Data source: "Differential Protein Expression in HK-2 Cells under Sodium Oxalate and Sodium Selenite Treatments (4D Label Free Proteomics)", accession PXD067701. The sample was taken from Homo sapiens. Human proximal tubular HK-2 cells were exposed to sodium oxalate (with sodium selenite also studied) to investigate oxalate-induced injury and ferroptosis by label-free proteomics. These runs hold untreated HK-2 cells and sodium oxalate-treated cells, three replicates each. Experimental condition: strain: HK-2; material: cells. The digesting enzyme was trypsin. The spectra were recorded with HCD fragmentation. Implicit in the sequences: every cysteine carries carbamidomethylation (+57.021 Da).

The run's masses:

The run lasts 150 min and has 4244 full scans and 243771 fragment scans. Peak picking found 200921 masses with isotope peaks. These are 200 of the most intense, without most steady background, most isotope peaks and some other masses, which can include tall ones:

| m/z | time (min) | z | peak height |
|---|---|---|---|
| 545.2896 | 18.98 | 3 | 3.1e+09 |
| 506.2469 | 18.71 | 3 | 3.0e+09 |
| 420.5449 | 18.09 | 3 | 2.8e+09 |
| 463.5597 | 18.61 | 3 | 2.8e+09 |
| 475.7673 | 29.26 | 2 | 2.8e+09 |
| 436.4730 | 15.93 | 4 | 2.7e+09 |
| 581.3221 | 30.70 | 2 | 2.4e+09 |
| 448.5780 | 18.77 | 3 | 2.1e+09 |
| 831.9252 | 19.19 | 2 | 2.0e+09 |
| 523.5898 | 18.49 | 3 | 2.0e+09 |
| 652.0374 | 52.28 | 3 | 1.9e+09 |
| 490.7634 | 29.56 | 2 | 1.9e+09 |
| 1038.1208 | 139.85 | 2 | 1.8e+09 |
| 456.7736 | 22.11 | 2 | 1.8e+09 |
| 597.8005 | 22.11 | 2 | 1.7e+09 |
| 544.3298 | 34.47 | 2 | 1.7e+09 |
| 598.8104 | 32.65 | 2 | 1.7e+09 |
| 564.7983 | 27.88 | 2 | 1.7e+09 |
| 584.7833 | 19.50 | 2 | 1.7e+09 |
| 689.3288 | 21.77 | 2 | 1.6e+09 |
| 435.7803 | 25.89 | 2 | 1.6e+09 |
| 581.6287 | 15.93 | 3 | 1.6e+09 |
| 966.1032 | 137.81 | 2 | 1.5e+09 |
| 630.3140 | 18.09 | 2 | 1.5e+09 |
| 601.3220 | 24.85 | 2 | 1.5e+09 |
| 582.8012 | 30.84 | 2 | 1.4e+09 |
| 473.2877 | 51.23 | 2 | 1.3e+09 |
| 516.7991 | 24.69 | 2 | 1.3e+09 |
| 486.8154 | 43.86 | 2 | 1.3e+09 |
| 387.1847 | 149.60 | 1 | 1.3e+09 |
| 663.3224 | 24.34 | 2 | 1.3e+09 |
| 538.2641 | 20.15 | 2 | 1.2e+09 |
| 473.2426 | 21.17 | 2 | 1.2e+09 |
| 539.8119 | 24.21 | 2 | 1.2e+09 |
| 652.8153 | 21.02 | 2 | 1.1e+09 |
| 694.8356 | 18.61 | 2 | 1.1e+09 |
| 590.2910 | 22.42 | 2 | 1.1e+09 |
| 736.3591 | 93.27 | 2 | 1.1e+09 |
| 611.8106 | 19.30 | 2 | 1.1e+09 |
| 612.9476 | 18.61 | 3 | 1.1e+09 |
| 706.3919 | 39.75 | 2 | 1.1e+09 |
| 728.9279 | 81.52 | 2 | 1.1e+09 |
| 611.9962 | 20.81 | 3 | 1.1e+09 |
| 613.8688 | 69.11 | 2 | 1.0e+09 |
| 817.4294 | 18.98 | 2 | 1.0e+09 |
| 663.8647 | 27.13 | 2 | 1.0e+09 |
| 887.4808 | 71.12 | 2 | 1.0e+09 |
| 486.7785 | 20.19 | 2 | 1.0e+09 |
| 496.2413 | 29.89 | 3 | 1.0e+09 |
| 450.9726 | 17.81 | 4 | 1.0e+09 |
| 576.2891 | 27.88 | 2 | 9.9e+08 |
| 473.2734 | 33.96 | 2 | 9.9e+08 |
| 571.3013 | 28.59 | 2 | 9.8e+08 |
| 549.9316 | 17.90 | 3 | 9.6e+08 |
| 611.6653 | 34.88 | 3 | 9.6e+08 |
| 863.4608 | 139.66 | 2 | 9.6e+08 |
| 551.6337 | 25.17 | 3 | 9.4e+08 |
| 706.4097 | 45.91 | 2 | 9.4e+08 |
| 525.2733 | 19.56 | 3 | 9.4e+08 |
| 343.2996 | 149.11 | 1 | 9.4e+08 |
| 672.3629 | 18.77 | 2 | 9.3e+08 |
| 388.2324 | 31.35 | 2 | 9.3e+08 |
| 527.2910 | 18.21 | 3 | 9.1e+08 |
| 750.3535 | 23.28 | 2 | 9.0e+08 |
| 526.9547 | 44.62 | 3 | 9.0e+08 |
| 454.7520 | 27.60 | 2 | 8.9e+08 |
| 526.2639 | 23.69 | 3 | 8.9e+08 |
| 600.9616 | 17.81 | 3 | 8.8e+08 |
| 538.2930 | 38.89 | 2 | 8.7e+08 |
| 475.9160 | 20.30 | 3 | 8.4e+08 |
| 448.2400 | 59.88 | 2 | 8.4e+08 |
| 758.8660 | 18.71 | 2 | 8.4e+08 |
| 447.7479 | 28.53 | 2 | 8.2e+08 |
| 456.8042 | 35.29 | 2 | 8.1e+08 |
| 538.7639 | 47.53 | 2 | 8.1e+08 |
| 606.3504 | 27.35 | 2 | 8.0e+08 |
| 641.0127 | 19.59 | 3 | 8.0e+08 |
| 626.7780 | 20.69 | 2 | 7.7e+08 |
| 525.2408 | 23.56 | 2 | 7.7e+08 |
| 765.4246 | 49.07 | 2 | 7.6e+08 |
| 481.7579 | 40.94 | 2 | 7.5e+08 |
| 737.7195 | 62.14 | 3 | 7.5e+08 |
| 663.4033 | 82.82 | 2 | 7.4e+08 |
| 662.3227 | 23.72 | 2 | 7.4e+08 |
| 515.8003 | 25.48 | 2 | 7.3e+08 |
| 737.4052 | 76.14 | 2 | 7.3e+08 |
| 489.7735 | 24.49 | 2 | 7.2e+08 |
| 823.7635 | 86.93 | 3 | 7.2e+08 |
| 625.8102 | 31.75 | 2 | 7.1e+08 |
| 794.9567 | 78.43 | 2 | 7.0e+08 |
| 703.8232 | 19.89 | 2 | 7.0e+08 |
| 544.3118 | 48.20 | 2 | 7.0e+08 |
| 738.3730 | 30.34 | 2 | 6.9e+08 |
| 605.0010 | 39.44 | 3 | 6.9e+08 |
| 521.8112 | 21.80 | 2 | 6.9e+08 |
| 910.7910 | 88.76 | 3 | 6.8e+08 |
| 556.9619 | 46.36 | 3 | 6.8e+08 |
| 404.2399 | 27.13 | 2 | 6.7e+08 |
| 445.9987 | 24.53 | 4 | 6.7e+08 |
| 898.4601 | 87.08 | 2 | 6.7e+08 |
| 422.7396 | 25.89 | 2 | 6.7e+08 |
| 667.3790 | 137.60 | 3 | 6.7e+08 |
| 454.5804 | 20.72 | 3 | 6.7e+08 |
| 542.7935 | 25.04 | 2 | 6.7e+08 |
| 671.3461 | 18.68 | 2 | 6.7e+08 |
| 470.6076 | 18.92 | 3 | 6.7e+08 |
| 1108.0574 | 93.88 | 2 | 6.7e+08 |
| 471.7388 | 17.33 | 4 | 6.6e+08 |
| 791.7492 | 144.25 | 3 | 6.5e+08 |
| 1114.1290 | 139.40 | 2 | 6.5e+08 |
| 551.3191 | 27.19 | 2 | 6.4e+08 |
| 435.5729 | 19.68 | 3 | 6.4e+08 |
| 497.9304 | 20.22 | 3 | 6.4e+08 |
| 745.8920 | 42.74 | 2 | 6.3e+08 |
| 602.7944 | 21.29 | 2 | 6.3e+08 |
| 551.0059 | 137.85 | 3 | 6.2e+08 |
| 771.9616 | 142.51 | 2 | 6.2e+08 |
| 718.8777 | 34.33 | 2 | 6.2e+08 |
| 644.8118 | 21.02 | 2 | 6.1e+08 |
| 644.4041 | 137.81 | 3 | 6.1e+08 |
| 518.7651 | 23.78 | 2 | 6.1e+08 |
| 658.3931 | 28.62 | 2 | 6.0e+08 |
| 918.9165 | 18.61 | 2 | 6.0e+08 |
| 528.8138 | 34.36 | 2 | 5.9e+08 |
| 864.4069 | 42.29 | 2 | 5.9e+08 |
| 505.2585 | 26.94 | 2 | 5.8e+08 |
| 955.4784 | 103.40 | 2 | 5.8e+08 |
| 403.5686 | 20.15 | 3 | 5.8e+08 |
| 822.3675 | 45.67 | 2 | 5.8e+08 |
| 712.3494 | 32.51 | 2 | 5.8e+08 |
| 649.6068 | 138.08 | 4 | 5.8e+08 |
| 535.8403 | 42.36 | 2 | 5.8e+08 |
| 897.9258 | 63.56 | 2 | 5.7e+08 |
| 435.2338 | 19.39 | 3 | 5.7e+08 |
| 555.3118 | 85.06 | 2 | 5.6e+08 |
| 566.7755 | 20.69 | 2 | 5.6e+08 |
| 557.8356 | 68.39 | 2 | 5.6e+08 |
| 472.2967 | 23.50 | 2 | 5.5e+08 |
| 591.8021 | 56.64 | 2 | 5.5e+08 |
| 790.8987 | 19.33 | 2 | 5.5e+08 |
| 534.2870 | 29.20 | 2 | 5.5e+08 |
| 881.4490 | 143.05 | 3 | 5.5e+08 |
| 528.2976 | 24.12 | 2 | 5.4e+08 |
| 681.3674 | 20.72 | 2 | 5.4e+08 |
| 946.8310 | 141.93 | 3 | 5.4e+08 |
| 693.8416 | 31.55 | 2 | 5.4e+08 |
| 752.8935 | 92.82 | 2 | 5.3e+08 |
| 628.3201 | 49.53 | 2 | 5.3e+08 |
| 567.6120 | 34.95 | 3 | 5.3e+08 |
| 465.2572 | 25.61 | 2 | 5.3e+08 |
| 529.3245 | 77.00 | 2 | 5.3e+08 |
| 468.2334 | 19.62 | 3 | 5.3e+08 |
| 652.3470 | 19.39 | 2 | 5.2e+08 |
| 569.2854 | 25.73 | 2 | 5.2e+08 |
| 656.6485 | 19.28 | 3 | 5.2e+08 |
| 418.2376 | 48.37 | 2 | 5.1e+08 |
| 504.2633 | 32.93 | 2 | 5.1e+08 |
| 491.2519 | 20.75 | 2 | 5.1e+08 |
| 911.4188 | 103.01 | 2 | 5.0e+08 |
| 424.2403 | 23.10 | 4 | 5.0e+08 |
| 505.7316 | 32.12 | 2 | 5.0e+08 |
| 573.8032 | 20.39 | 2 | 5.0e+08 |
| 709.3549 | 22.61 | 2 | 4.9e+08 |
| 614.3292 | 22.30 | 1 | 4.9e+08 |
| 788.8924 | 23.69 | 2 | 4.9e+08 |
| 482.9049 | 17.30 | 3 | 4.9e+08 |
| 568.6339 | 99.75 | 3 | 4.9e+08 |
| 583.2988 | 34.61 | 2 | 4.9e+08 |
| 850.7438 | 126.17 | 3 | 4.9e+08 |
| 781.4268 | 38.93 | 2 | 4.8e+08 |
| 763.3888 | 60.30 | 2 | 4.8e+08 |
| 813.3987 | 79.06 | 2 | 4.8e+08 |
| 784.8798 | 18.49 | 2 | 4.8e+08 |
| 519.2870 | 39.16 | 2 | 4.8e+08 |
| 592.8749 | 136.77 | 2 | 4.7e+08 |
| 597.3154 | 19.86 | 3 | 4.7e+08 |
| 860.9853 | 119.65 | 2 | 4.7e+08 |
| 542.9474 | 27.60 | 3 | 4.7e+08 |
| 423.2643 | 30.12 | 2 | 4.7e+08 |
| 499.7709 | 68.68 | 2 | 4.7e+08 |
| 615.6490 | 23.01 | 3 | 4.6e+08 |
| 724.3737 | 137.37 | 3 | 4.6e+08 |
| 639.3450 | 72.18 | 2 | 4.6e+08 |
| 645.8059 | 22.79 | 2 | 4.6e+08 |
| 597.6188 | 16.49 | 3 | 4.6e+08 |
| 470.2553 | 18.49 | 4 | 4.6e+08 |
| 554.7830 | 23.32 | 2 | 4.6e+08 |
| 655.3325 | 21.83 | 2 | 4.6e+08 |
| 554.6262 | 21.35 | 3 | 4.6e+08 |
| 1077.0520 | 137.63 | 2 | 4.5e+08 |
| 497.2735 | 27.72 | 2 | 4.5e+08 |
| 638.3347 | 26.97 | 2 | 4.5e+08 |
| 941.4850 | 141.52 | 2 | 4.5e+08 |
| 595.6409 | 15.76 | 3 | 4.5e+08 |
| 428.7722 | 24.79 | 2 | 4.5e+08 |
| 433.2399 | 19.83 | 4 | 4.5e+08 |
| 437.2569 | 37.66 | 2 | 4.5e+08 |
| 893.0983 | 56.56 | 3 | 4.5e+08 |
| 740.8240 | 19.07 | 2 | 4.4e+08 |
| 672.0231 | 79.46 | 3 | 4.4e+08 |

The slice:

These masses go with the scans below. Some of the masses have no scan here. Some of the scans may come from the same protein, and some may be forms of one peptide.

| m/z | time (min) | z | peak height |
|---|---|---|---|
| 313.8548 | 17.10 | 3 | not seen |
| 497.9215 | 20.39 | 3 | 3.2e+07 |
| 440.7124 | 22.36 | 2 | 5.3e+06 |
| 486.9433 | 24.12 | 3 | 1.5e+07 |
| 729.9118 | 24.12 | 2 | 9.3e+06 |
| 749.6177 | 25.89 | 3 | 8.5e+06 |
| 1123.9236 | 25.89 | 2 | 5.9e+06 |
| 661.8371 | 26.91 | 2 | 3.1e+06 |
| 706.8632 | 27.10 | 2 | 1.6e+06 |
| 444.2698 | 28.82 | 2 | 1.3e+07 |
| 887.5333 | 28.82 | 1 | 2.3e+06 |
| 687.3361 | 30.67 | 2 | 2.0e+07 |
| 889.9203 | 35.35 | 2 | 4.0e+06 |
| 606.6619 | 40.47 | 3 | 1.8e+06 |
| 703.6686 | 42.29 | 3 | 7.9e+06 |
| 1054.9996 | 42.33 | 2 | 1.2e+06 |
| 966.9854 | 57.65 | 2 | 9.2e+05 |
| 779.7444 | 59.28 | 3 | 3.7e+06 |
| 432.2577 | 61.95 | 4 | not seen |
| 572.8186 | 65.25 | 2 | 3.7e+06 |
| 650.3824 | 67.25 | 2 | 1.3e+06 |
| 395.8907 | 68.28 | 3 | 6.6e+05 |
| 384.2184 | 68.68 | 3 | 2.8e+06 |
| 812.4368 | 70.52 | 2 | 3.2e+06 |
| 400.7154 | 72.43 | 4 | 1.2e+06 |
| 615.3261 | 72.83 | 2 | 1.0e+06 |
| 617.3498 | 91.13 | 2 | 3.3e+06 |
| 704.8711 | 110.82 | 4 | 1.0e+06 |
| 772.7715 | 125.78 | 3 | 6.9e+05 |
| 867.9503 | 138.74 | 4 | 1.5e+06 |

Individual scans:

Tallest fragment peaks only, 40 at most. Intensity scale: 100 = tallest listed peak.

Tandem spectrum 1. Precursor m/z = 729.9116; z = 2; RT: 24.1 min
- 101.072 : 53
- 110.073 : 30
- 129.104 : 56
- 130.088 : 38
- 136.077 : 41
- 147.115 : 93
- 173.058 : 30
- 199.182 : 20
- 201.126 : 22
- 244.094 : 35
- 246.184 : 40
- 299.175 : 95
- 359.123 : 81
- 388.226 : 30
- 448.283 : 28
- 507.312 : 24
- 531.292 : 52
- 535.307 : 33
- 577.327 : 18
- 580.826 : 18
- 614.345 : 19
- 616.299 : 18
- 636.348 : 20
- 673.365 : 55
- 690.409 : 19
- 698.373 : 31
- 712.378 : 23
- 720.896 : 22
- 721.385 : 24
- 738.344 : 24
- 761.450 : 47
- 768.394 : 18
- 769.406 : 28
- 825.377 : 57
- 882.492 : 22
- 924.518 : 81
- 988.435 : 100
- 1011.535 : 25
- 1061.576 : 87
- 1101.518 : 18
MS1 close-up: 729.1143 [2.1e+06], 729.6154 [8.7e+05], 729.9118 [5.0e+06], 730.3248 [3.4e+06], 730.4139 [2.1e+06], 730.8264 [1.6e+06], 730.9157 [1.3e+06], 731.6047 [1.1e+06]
Proposed peptides:
1. IGQVHYALETTVK [0.99]
Protein: Leucyl-cystinyl aminopeptidase (LNPEP, Q9UIQ6)
Marked peaks:
y1: 147.115
y2: 246.184
y4: 448.283
y5: 577.327
y6: 690.409
y7: 761.450
y8: 924.518
y9: 1061.576
y9++: 531.292
y10++: 580.826
y12++: 673.365
b3: 299.175
b5: 535.307
b6: 698.373
b7: 769.406
b8: 882.492
b9: 1011.535
y1-H2O: 129.104
y1-NH3: 130.088
y11-NH3++: 636.348
a5: 507.312
parent-H2O++: 720.896
TV internal: 201.126
immonium Q: 101.072
immonium H: 110.073
immonium Y: 136.077

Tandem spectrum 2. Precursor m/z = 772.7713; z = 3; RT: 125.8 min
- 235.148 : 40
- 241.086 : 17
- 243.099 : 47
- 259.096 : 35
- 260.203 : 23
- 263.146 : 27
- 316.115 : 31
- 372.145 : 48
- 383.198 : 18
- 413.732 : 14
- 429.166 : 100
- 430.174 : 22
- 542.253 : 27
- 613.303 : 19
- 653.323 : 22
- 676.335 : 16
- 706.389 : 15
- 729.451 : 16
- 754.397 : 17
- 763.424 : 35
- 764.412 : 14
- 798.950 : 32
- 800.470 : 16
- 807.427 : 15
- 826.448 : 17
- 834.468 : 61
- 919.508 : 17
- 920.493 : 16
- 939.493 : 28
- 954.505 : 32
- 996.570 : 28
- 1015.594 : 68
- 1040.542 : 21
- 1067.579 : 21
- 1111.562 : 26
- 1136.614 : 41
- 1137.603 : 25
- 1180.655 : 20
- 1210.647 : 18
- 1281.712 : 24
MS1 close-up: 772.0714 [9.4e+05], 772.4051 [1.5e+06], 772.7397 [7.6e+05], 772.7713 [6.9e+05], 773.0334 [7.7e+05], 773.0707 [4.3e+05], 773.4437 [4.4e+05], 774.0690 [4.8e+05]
Proposed peptides: no peptide assigned

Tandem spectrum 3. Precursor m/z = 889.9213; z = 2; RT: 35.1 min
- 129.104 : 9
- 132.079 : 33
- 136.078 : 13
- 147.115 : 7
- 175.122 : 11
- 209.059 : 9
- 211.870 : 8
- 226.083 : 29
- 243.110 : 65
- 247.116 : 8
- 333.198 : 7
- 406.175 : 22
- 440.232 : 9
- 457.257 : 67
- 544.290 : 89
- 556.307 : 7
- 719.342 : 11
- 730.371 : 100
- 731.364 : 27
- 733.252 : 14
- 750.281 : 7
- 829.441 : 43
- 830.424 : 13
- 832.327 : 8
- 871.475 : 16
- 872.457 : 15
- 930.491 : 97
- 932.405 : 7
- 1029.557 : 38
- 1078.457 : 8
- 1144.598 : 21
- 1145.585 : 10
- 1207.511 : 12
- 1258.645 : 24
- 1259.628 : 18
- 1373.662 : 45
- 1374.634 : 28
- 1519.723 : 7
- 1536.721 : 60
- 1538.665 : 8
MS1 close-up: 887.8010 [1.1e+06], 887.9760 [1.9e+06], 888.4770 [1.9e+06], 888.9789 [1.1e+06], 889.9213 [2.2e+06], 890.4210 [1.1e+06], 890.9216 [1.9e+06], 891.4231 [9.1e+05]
Proposed peptides:
1. NQYDNDVTVWSPQGR [0.99]
Protein: Proteasome subunit alpha type-1 (PSMA1, P25786)
Marked peaks:
y1: 175.122
y4: 457.257
y5: 544.290
y6: 730.371
y7: 829.441
y8: 930.491
y9: 1029.557
y10: 1144.598
y11: 1258.645
y12: 1373.662
y13: 1536.721
b2: 243.110
b3: 406.175
b6: 750.281
y4-NH3: 440.232
b2-NH3: 226.083
b6-NH3: 733.252
b7-NH3: 832.327
immonium Y: 136.078

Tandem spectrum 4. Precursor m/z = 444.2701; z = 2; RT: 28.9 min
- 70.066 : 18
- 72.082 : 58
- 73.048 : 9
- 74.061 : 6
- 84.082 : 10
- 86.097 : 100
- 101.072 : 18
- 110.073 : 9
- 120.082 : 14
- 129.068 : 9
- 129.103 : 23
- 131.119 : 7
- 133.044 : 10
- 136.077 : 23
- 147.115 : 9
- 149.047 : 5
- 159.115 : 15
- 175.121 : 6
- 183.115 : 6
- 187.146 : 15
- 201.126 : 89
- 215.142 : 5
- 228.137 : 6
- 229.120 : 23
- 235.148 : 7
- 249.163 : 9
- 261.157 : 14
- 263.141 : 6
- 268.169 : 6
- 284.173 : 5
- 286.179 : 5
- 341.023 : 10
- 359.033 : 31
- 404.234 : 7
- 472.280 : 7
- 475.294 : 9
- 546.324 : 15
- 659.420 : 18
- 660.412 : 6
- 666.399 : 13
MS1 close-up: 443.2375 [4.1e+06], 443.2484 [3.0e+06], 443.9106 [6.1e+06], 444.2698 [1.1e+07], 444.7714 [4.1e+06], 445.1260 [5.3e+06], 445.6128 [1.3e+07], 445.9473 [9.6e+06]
Proposed peptides:
1. DIIATINK [0.98]
Protein: Beta-hexosaminidase subunit beta (HEXB, P07686)
Marked peaks:
y1: 147.115
y2: 261.157
y4: 475.294
y5: 546.324
y6: 659.420
b2: 229.120
y1-H2O: 129.103
a2: 201.126
TI-CO internal: 187.146
TI internal: 215.142
IN internal: 228.137
IAT-H2O internal: 268.169
IAT internal: 286.179
immonium T: 74.061
immonium K-NH3: 84.082
immonium L/I: 86.097

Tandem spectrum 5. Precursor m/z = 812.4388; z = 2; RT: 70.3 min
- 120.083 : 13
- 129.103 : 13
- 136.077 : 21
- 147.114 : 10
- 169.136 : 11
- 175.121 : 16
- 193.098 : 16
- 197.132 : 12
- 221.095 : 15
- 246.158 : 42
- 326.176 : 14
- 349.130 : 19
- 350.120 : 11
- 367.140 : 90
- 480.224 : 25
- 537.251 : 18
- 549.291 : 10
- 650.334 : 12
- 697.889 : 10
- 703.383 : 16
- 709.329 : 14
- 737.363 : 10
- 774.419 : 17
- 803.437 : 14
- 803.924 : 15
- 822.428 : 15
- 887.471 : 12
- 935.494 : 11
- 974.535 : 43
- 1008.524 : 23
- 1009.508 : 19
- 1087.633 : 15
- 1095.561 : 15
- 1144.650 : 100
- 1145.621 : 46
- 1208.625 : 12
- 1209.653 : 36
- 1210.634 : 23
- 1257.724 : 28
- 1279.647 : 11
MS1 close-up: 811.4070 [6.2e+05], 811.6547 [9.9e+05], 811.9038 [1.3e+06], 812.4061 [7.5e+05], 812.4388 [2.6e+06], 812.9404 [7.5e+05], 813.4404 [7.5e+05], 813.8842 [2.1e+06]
Proposed peptides:
1. DNHIGISIAGLTADAR [0.99]
Protein: Proteasome subunit alpha type-1 (PSMA1, P25786)
Marked peaks:
y1: 175.121
y2: 246.158
y7: 703.383
y8: 774.419
y10: 974.535
y11: 1087.633
y12: 1144.650
y13: 1257.724
y14++: 697.889
b3: 367.140
b4: 480.224
b5: 537.251
b6: 650.334
b7: 737.363
b3-H2O: 349.130
b3-NH3: 350.120
parent-H2O++: 803.437
parent-NH3++: 803.924

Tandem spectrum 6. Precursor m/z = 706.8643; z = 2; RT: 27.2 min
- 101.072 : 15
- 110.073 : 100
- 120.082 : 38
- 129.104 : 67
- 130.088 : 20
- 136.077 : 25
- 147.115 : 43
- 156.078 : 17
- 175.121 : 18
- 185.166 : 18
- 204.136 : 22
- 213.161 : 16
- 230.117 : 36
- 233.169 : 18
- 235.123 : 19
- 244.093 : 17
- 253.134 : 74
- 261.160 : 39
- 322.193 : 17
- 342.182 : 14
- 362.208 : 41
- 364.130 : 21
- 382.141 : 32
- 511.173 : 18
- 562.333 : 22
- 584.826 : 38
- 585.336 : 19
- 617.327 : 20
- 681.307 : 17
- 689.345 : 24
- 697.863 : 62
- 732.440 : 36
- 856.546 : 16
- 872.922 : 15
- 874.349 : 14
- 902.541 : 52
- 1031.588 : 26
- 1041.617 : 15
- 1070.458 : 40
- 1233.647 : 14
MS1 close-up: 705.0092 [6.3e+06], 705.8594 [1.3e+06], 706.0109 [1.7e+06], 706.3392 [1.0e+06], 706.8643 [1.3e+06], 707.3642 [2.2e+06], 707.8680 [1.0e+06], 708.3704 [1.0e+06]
Proposed peptides:
1. EDHEGLGISITGGK [0.99]
Protein: Golgi-associated PDZ and coiled-coil motif-containing protein (GOPC, Q9HD26)
Marked peaks:
y1: 147.115
y2: 204.136
y3: 261.160
y4: 362.208
y6: 562.333
y8: 732.440
y10: 902.541
y11: 1031.588
y12++: 584.826
b3: 382.141
y1-H2O: 129.104
y1-NH3: 130.088
b3-H2O: 364.130
parent-H2O++: 697.863
immonium H: 110.073

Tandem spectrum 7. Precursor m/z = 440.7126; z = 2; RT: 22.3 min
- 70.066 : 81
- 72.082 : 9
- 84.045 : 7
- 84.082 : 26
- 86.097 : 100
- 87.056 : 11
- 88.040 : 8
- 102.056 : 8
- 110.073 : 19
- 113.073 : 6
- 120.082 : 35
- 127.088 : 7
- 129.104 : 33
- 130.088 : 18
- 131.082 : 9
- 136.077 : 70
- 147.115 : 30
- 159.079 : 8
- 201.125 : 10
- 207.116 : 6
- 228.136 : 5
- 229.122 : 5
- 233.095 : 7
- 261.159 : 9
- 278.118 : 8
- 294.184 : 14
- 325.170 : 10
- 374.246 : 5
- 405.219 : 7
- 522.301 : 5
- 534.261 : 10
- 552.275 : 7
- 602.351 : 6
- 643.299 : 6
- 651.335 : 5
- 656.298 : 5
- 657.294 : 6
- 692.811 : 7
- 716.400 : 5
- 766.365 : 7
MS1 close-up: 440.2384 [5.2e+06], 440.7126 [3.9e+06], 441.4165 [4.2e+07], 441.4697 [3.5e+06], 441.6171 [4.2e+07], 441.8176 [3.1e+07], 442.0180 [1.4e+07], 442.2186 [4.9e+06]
Proposed peptides:
1. GGDEVEFK [0.99]
Protein: Beta-hexosaminidase subunit beta (HEXB, P07686)
Marked peaks:
y1: 147.115
y2: 294.184
y4: 522.301
y5: 651.335
y6: 766.365
y1-H2O: 129.104
y1-NH3: 130.088
y3-H2O: 405.219
a2: 87.056
immonium V: 72.082
immonium E-H2O: 84.045
immonium K-NH3: 84.082
immonium D: 88.040
immonium E: 102.056
immonium F: 120.082

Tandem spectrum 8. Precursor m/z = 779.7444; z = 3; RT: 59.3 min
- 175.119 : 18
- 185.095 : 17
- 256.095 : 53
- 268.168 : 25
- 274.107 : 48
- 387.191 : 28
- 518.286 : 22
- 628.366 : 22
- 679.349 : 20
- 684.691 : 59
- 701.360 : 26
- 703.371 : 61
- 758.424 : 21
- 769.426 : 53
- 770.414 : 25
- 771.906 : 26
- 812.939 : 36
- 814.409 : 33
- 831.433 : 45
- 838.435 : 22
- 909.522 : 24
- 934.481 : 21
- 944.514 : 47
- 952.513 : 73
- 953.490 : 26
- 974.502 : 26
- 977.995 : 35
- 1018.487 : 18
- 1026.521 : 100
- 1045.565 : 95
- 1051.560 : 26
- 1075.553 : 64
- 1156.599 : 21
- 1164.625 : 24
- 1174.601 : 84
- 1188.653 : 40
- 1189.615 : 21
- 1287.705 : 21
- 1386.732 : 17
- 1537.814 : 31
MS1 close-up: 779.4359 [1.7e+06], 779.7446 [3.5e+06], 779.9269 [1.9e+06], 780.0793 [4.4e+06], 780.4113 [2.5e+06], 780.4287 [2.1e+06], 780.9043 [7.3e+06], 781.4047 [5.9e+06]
Proposed peptides:
1. ATIPSNESPLYLVNHGESGPVR [0.90]
Protein: Protein transport protein Sec24D (SEC24D, O94855)
Marked peaks:
y1: 175.119
y7: 701.360
y11: 1164.625
y14: 1537.814
y14++: 769.426
y15++: 812.939
y17++: 934.481
y18++: 977.995
y19++: 1026.521
b3-H2O: 268.168
b16-H2O++: 838.435
GES-H2O internal: 256.095
GES internal: 274.107

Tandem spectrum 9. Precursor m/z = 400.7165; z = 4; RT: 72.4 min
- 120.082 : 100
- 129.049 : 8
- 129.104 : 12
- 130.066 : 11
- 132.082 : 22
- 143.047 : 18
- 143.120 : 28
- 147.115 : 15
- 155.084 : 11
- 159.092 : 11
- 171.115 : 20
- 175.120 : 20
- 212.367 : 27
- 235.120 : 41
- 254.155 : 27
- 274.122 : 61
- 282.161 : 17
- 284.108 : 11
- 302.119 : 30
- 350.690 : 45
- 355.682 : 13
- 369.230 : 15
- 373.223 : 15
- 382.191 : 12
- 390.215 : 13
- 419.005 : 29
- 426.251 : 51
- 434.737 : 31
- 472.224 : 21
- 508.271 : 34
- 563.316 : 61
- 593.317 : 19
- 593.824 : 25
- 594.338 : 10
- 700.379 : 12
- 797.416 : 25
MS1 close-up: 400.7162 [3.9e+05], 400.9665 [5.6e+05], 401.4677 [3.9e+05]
Proposed peptides:
1. DWLGLFAPHHGPPR [0.99]
Protein: Acyl-coenzyme A diphosphatase NUDT19 (NUDT19, A8MXV4)
Marked peaks:
y1: 175.120
y3: 369.230
y4: 426.251
y5: 563.316
y5++: 282.161
y6: 700.379
y6++: 350.690
y7: 797.416
y8++: 434.737
y9++: 508.271
y11++: 593.317
b2: 302.119
b4: 472.224
b2-H2O: 284.108
a2: 274.122
LG-CO internal: 143.120
GP internal: 155.084
LG internal: 171.115
PH internal: 235.120
immonium F: 120.082
immonium W: 159.092

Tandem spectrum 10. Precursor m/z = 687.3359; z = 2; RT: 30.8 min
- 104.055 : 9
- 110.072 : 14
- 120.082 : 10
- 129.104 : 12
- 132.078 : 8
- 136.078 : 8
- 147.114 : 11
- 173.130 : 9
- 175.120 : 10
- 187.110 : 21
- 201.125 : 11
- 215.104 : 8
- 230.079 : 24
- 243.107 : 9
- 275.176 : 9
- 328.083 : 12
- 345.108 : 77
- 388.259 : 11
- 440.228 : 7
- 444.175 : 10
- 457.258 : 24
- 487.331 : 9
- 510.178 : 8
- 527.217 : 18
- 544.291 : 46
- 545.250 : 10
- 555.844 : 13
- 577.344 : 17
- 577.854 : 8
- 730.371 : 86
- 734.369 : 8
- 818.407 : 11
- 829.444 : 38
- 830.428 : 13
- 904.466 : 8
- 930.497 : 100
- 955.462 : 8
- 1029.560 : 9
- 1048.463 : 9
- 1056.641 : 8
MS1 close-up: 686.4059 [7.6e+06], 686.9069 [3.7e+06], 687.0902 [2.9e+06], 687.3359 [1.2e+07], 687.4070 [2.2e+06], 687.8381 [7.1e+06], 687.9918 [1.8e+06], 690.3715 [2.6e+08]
Against scan 3, the neutral mass is about 405.17 Da lighter. Recurring here: scan 3's y1, y4, y5, y6, y7, y8 and y9. Shifted by that mass: that scan's b6 to 345.108 (b3 here).
Proposed peptides:
1. DNDVTVWSPQGR [0.99]
Protein: Proteasome subunit alpha type-1 (PSMA1, P25786)
Marked peaks:
y1: 175.120
y4: 457.258
y5: 544.291
y6: 730.371
y7: 829.444
y8: 930.497
y9: 1029.560
b2: 230.079
b3: 345.108
b4: 444.175
y4-NH3: 440.228
b3-NH3: 328.083
b5-H2O: 527.217
VT-CO internal: 173.130
DV-CO internal: 187.110
VT internal: 201.125
DV internal: 215.104

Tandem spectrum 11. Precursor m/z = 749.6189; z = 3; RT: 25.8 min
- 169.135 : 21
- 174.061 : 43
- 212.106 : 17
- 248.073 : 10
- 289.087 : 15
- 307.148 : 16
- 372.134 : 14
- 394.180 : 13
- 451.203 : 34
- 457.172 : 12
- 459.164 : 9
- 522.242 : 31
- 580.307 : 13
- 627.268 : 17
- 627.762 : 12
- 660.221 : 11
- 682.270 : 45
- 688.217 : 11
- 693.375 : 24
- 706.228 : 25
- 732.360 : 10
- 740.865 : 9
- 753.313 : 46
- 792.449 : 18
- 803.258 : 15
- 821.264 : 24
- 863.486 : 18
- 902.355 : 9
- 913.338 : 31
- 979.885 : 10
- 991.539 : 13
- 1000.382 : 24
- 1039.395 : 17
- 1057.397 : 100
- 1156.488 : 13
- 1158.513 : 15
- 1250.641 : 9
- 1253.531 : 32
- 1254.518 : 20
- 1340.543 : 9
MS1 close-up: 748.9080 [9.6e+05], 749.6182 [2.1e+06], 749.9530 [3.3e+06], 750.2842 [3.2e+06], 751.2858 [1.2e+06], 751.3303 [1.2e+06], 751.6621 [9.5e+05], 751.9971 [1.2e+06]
Proposed peptides:
1. (+42.01)-MDPNCSCSPVGSCACAGSCK [0.99]
Protein: Metallothionein-1X (MT1X, P80297)
Marked peaks:
y2: 307.148
y3: 394.180
y4: 451.203
y5: 522.242
y6: 682.270
y7: 753.313
y8: 913.338
y8++: 457.172
y9: 1000.382
y10: 1057.397
y11: 1156.488
y12: 1253.531
y12++: 627.268
y13: 1340.543
y18++: 979.885
b1: 174.061
b2: 289.087
b5: 660.221
y10-H2O: 1039.395
PN internal: 212.106
CS internal: 248.073

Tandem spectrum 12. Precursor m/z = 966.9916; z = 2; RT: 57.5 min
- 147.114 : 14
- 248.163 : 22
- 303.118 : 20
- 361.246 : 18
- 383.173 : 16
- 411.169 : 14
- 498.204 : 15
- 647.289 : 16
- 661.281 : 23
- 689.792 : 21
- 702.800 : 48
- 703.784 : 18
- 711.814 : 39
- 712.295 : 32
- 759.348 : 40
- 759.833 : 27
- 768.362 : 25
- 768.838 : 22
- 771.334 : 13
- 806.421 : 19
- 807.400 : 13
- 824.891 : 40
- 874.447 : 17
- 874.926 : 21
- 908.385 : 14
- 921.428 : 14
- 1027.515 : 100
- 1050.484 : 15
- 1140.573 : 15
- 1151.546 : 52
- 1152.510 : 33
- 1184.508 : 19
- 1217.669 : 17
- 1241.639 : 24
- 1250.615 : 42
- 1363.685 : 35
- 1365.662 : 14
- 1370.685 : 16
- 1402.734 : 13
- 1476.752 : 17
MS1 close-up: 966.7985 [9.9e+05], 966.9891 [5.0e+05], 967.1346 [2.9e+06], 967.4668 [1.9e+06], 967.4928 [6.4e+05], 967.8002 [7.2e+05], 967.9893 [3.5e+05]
Proposed peptides:
1. AACFLETLPAQEEQTPK [0.55]
Protein: Chromatin assembly factor 1 subunit A (CHAF1A, Q13111), if the peptide is right
Marked peaks:
y1: 147.114
y9: 1027.515
y10: 1140.573
y11: 1241.639
y12: 1370.685
b3: 303.118
y14-NH3++: 807.400

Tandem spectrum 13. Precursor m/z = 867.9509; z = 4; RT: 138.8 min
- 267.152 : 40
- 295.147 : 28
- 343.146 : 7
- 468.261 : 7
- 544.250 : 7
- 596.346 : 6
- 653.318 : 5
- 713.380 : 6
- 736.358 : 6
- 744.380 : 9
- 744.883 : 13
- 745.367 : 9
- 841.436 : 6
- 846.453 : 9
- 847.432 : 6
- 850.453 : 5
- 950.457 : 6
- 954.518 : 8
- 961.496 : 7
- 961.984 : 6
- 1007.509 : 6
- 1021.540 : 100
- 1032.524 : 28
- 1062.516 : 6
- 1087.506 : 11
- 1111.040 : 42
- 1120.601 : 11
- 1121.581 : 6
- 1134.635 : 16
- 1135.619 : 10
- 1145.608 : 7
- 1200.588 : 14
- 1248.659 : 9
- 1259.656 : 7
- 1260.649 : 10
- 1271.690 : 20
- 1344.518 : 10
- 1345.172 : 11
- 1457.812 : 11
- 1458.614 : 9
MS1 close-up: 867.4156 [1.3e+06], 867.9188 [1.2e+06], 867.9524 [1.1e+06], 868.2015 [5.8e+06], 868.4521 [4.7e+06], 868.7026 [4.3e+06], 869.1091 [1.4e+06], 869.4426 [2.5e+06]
Proposed peptides:
1. FFLNMKPEIQPSDTSYLWHIPLSYVTEGR [0.90]
Protein: Leucyl-cystinyl aminopeptidase (LNPEP, Q9UIQ6)
Marked peaks:
y9: 1021.540
y10: 1134.635
y11: 1271.690
y16++: 961.496
y18++: 1062.516
y19++: 1111.040
b2: 295.147
b5: 653.318
b8: 1007.509
b9: 1120.601
b10: 1248.659
a2: 267.152

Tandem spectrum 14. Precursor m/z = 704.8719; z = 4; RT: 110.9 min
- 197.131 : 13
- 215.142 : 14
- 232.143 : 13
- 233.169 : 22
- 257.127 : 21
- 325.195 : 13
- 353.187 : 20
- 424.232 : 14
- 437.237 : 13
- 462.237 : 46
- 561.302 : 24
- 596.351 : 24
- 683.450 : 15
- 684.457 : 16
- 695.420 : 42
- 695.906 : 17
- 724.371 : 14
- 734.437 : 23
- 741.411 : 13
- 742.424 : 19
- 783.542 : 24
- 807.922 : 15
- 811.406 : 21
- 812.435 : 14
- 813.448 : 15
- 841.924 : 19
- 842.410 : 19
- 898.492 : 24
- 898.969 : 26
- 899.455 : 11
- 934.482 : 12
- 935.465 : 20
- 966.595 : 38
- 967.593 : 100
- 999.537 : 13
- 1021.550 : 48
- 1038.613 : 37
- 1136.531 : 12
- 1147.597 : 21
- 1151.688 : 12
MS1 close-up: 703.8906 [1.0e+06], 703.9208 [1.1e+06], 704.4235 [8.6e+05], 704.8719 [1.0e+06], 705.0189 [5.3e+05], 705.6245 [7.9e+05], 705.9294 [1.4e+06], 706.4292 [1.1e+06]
Proposed peptides:
1. KPEIQPSDTSYLWHIPLSYVTEGR [0.90]
Protein: Leucyl-cystinyl aminopeptidase (LNPEP, Q9UIQ6)
Marked peaks:
y2: 232.143
y4: 462.237
y5: 561.302
y6: 724.371
y7: 811.406
y9: 1021.550
b5: 596.351
b14++: 841.924
LWH internal: 437.237

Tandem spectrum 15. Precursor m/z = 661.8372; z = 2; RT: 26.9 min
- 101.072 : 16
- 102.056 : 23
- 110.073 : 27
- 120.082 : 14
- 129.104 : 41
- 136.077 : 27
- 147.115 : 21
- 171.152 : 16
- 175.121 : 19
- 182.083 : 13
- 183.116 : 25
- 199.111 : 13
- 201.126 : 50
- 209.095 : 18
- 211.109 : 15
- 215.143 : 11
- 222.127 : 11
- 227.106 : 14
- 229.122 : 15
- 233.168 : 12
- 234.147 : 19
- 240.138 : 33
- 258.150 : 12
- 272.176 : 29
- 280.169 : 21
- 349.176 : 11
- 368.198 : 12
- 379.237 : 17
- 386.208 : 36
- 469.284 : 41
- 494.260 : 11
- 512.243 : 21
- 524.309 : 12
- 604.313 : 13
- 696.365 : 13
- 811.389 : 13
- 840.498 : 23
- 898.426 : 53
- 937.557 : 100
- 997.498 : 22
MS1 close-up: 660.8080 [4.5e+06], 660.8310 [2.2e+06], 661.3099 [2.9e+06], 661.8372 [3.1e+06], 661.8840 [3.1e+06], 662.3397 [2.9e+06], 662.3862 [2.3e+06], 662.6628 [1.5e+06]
Proposed peptides:
1. EPVVSDAIYDSK [0.99]
Protein: Nuclear factor NF-kappa-B p105 subunit (NFKB1, P19838)
Marked peaks:
y1: 147.115
y2: 234.147
y3: 349.176
y4: 512.243
y6: 696.365
y7: 811.389
y8: 898.426
y9: 997.498
b2: 227.106
y1-H2O: 129.104
b2-H2O: 209.095
a1: 102.056
a2: 199.111
immonium Y: 136.077

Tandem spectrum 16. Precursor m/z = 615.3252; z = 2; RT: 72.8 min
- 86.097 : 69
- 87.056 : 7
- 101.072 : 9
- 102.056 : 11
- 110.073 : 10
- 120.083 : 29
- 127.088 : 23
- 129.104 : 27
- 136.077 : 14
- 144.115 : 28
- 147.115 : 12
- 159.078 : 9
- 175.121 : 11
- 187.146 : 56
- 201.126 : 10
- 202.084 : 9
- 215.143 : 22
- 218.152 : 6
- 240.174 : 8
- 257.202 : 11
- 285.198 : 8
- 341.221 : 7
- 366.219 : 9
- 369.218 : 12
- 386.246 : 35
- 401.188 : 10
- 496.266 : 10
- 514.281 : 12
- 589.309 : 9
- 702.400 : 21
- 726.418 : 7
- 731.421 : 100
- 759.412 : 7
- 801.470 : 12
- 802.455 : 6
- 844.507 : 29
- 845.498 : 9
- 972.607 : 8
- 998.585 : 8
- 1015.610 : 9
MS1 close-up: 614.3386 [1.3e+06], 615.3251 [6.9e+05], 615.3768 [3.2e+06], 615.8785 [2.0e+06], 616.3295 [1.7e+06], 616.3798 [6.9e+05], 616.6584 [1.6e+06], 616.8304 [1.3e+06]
Proposed peptides:
1. DANQVLEWVR [0.75]
Protein: Carbohydrate sulfotransferase 14 (CHST14, Q8NCH0), if the peptide is right
Marked peaks:
y1: 175.121
y4: 589.309
y5: 702.400
y6: 801.470
a2: 159.078
immonium L/I: 86.097
immonium N: 87.056
immonium Q: 101.072
immonium E: 102.056

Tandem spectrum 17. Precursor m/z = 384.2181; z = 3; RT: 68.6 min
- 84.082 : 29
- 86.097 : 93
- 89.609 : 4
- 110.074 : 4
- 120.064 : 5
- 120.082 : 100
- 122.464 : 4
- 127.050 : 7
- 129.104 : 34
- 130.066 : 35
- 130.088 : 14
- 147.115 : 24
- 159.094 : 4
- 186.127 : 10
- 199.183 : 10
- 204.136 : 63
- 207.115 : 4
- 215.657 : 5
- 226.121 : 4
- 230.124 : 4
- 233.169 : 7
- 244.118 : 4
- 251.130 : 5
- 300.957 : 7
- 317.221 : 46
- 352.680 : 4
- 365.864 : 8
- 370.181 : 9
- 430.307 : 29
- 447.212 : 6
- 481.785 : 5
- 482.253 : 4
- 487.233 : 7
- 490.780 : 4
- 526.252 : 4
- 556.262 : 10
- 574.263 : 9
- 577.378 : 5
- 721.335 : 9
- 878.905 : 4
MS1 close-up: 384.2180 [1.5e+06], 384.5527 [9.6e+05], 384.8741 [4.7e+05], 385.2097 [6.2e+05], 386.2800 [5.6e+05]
Proposed peptides:
1. DKGWSFLLGK [0.99]
Protein: Leucyl-cystinyl aminopeptidase (LNPEP, Q9UIQ6)
Marked peaks:
y1: 147.115
y2: 204.136
y3: 317.221
y4: 430.307
y4++: 215.657
y5: 577.378
b4: 487.233
b4++: 244.118
b5: 574.263
b6: 721.335
y1-H2O: 129.104
y1-NH3: 130.088
y2-H2O: 186.127
b2-H2O: 226.121
b5-H2O: 556.262
immonium K-NH3: 84.082
immonium L/I: 86.097
immonium F: 120.082
immonium W: 159.094

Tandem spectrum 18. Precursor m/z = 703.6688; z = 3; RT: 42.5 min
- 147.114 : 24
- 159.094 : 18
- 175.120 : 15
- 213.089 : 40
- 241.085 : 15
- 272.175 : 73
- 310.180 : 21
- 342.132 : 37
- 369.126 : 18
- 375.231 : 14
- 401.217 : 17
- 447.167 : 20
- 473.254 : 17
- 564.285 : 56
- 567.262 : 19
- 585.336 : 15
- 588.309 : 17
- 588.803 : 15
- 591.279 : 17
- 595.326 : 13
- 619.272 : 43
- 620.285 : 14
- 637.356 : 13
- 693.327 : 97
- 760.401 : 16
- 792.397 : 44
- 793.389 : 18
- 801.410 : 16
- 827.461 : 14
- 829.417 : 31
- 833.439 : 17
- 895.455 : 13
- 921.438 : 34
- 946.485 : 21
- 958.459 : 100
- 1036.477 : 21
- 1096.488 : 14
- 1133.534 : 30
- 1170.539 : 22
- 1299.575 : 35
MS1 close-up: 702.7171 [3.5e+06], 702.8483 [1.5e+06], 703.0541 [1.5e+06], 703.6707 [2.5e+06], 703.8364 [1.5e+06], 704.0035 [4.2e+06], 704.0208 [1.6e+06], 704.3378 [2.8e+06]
Proposed peptides:
1. EPCLHPLEPDEVEYEPR [0.99]
Protein: Leucyl-cystinyl aminopeptidase (LNPEP, Q9UIQ6)
Marked peaks:
y1: 175.120
y2: 272.175
y3: 401.217
y4: 564.285
y5: 693.327
y6: 792.397
y7: 921.438
y8: 1036.477
y9: 1133.534
y9++: 567.262
b3-H2O: 369.126
b5-H2O: 619.272
b7-H2O: 829.417
b8-H2O: 958.459
b10-H2O: 1170.539
b11-H2O: 1299.575
PD internal: 213.089
EPD internal: 342.132

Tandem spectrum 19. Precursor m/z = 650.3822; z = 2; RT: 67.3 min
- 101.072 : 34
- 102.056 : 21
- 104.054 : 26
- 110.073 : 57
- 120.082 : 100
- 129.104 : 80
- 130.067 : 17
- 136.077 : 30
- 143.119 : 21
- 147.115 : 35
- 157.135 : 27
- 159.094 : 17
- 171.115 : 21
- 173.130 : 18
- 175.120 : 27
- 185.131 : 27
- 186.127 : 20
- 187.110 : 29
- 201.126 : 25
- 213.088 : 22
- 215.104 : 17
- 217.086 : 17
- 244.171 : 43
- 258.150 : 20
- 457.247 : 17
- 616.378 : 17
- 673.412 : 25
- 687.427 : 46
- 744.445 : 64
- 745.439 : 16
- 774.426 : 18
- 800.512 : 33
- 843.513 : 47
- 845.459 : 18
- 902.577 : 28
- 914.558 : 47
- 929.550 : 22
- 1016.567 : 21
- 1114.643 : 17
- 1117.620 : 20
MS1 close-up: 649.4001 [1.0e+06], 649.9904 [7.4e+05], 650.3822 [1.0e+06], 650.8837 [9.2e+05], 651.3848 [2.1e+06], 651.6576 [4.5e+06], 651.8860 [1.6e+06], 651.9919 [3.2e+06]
Proposed peptides:
1. SGLQAVASIAGGIR [0.90]
Protein: 3-ketoacyl-CoA thiolase, peroxisomal (ACAA1, P09110)
Marked peaks:
y1: 175.120
y7: 673.412
y8: 744.445
y9: 843.513
y10: 914.558
b3: 258.150
b5: 457.247
immonium Q: 101.072

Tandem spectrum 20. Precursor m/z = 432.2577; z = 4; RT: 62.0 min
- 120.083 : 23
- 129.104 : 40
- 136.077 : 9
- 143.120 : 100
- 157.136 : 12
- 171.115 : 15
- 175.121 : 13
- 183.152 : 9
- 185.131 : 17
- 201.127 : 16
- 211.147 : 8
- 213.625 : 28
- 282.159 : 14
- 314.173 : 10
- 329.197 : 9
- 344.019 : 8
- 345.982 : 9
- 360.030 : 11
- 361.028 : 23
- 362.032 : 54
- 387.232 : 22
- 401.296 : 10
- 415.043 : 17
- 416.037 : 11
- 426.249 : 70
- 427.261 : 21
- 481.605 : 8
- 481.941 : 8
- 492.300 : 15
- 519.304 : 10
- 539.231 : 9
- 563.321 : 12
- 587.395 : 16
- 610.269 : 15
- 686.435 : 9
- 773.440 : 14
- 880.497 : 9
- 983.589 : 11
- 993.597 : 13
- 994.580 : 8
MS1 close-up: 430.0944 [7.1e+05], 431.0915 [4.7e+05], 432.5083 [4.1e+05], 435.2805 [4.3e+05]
Proposed peptides:
1. GILAEMKPLPLHPPGR [0.99]
Protein: Carbohydrate sulfotransferase 14 (CHST14, Q8NCH0)
Marked peaks:
y1: 175.121
y3: 329.197
y4: 426.249
y5++: 282.159
y7++: 387.232
y9: 983.589
y9++: 492.300
y13+++: 481.605
y14+++: 519.304
b2: 171.115
a2: 143.120
LA-CO internal: 157.136
PL-CO internal: 183.152
LA internal: 185.131
PL internal: 211.147
LAE internal: 314.173
ILAE internal: 427.261
y13+++ isotope: 481.941

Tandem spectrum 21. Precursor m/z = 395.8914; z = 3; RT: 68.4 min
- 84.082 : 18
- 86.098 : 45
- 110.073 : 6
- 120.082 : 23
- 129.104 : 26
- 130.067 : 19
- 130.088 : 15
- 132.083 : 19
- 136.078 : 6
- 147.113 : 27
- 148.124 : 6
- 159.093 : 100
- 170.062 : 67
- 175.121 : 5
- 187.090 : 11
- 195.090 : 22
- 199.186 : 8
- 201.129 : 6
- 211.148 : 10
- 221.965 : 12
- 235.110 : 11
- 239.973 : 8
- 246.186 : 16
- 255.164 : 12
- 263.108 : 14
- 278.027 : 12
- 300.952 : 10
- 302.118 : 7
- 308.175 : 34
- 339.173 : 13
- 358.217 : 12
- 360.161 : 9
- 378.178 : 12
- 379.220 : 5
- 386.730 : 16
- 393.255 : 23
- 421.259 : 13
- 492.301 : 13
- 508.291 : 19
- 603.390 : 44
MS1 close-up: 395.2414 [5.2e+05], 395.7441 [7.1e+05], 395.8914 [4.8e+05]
Proposed peptides:
1. GHLLAWDFVK [0.99]
Protein: Leucyl-cystinyl aminopeptidase (LNPEP, Q9UIQ6)
Marked peaks:
y1: 147.113
y2: 246.186
y3: 393.255
y4: 508.291
b2: 195.090
b3: 308.175
b4: 421.259
b5: 492.301
y1-H2O: 129.104
y1-NH3: 130.088
y5-NH3++: 339.173
WD internal: 302.118
immonium K-NH3: 84.082
immonium L/I: 86.098
immonium H: 110.073
immonium F: 120.082
immonium W: 159.093

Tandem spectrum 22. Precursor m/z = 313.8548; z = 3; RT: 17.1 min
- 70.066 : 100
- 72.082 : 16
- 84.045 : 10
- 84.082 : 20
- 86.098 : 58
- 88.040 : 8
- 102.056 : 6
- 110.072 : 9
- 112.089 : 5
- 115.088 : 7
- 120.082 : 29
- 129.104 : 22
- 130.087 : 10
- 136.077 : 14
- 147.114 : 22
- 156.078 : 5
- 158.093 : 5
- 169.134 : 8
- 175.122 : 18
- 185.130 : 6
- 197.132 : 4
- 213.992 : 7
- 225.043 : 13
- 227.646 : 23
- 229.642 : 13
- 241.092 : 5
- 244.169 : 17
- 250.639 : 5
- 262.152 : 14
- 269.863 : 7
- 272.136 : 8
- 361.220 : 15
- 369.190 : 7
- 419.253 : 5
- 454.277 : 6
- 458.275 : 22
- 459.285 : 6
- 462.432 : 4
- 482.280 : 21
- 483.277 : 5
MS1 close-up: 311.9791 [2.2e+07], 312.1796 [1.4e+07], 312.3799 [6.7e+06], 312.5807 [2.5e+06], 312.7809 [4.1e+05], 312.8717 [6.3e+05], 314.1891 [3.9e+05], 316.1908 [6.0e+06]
Proposed peptides:
1. DRPLPVSR [0.99]
Protein: Proteasome subunit alpha type-1 (PSMA1, P25786)
Marked peaks:
y1: 175.122
y2: 262.152
y3: 361.220
y4: 458.275
y4++: 229.642
b2: 272.136
b3: 369.190
b4: 482.280
y1-NH3: 158.093
a1: 88.040
a4: 454.277
immonium P: 70.066
immonium V: 72.082
immonium L/I: 86.098
immonium R-NH3: 112.089

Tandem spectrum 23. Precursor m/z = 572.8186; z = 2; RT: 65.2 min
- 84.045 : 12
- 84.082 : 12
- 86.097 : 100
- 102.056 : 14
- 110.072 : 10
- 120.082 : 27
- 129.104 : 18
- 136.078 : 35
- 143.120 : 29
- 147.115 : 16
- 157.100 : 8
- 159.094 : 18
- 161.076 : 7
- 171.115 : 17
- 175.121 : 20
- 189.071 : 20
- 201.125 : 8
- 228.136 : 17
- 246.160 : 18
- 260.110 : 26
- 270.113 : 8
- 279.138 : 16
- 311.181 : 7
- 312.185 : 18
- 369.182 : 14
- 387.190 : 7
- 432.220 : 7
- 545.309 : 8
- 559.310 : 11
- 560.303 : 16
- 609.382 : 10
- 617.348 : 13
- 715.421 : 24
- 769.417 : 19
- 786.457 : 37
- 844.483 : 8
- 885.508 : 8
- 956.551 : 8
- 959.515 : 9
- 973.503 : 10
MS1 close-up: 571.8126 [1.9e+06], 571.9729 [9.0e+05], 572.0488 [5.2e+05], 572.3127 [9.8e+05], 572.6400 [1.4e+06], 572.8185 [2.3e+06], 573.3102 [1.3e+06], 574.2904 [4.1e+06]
Proposed peptides:
1. GMAVAGLLADAR [0.99]
Protein: Proteasome subunit alpha type-3 (PSMA3, P25788)
Marked peaks:
y1: 175.121
y2: 246.160
y4: 432.220
y5: 545.309
y7: 715.421
y8: 786.457
y9: 885.508
y10: 956.551
b2: 189.071
b3: 260.110
y8-NH3: 769.417
a2: 161.076
AV-CO internal: 143.120
AV internal: 171.115
VAG internal: 228.136
immonium L/I: 86.097

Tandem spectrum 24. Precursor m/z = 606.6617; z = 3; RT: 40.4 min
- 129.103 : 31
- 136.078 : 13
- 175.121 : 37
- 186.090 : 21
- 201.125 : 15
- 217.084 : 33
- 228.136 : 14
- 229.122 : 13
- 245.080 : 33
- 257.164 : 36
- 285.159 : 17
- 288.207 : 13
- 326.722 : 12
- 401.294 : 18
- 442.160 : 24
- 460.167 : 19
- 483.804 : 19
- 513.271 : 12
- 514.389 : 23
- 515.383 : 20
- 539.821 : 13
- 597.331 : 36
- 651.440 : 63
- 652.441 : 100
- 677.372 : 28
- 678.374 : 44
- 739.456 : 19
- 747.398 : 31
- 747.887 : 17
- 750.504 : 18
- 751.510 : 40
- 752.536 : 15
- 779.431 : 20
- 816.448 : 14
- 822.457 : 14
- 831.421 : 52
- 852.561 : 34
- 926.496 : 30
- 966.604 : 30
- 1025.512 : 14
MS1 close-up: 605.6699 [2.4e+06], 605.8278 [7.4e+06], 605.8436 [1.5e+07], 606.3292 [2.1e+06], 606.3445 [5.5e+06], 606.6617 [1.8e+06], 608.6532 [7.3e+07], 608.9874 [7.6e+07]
Proposed peptides:
1. NPLGGAVALGHPLGCTGAR [0.50]
Protein: 3-ketoacyl-CoA thiolase, peroxisomal (ACAA1, P09110), if the peptide is right
Marked peaks:
y1: 175.121
y8: 831.421
y10: 1025.512
y16++: 747.398

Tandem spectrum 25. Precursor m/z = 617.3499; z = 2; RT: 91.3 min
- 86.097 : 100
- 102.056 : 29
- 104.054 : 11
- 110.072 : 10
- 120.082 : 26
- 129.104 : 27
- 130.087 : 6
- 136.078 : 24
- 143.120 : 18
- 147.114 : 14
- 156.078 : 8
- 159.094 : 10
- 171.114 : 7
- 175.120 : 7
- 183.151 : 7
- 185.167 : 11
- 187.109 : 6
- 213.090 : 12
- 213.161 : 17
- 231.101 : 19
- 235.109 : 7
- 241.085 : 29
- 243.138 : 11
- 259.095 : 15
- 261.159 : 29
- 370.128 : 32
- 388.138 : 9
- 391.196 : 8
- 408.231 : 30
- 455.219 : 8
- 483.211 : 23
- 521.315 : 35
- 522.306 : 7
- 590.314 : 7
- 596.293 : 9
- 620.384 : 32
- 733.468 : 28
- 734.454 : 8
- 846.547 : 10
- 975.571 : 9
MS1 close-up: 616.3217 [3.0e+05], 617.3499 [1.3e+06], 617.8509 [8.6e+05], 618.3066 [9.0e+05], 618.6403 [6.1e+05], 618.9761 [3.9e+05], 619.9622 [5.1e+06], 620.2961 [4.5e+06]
Proposed peptides:
1. EEELLVIFNK [0.99]
Protein: Cell growth-regulating nucleolar protein (LYAR, Q9NX58)
Marked peaks:
y1: 147.114
y2: 261.159
y3: 408.231
y4: 521.315
y5: 620.384
y6: 733.468
y7: 846.547
b2: 259.095
b3: 388.138
y1-H2O: 129.104
y1-NH3: 130.087
y3-NH3: 391.196
b2-H2O: 241.085
b3-H2O: 370.128
b4-H2O: 483.211
b5-H2O: 596.293
a1: 102.056
a2: 231.101
LV-CO internal: 185.167
LV internal: 213.161
EL internal: 243.138
immonium L/I: 86.097
immonium F: 120.082

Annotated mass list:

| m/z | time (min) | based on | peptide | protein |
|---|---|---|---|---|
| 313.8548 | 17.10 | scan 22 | DRPLPVSR | PSMA1 |
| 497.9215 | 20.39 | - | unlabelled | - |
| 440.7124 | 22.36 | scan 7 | GGDEVEFK | HEXB |
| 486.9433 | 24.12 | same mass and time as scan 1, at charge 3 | IGQVHYALETTVK | LNPEP |
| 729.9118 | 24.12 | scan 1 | IGQVHYALETTVK | LNPEP |
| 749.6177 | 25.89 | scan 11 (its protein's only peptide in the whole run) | (+42.01)-MDPNCSCSPVGSCACAGSCK | MT1X (rests on one peptide) |
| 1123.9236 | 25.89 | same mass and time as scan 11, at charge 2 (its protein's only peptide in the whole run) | (+42.01)-MDPNCSCSPVGSCACAGSCK | MT1X (rests on one peptide) |
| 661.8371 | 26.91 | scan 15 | EPVVSDAIYDSK | NFKB1 |
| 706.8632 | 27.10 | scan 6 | EDHEGLGISITGGK | GOPC |
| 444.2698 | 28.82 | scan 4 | DIIATINK | HEXB |
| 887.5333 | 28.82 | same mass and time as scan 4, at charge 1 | DIIATINK | HEXB |
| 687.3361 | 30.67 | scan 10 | DNDVTVWSPQGR | PSMA1 |
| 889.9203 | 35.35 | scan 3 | NQYDNDVTVWSPQGR | PSMA1 |
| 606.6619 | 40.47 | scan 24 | NPLGGAVALGHPLGCTGAR (only a guess) | ACAA1, if the peptide is right |
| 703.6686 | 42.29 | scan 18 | EPCLHPLEPDEVEYEPR | LNPEP |
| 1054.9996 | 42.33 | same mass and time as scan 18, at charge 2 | EPCLHPLEPDEVEYEPR | LNPEP |
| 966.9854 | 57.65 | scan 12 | AACFLETLPAQEEQTPK (uncertain) | CHAF1A, if the peptide is right |
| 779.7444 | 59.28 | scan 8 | ATIPSNESPLYLVNHGESGPVR | SEC24D |
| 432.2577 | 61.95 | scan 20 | GILAEMKPLPLHPPGR | CHST14 |
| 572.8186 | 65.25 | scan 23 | GMAVAGLLADAR | PSMA3 |
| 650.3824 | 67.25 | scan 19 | SGLQAVASIAGGIR | ACAA1 |
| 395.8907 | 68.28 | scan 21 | GHLLAWDFVK | LNPEP |
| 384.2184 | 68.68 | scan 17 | DKGWSFLLGK | LNPEP |
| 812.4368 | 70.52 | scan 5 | DNHIGISIAGLTADAR | PSMA1 |
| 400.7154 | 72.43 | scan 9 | DWLGLFAPHHGPPR | NUDT19 |
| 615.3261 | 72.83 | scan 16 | DANQVLEWVR (uncertain) | CHST14, if the peptide is right |
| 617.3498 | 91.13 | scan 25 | EEELLVIFNK | LYAR |
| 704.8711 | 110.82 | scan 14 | KPEIQPSDTSYLWHIPLSYVTEGR | LNPEP |
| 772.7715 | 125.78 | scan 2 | unlabelled | - |
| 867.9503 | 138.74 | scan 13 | FFLNMKPEIQPSDTSYLWHIPLSYVTEGR | LNPEP |

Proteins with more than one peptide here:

- Scans 1, 13, 14, 17, 18 and 21: 6 peptides of Leucyl-cystinyl aminopeptidase (LNPEP, Q9UIQ6). These scans cover residues 33-49, 387-399, 635-663, 871-880 and 937-946 of its 1025 residues.
- Scans 3, 5, 10 and 22: 4 peptides of Proteasome subunit alpha type-1 (PSMA1, P25786). These scans cover residues 4-18, 67-82 and 100-107 of its 263 residues.
- Scans 4 and 7: 2 peptides of Beta-hexosaminidase subunit beta (HEXB, P07686). These scans cover residues 352-359 and 393-400 of its 556 residues.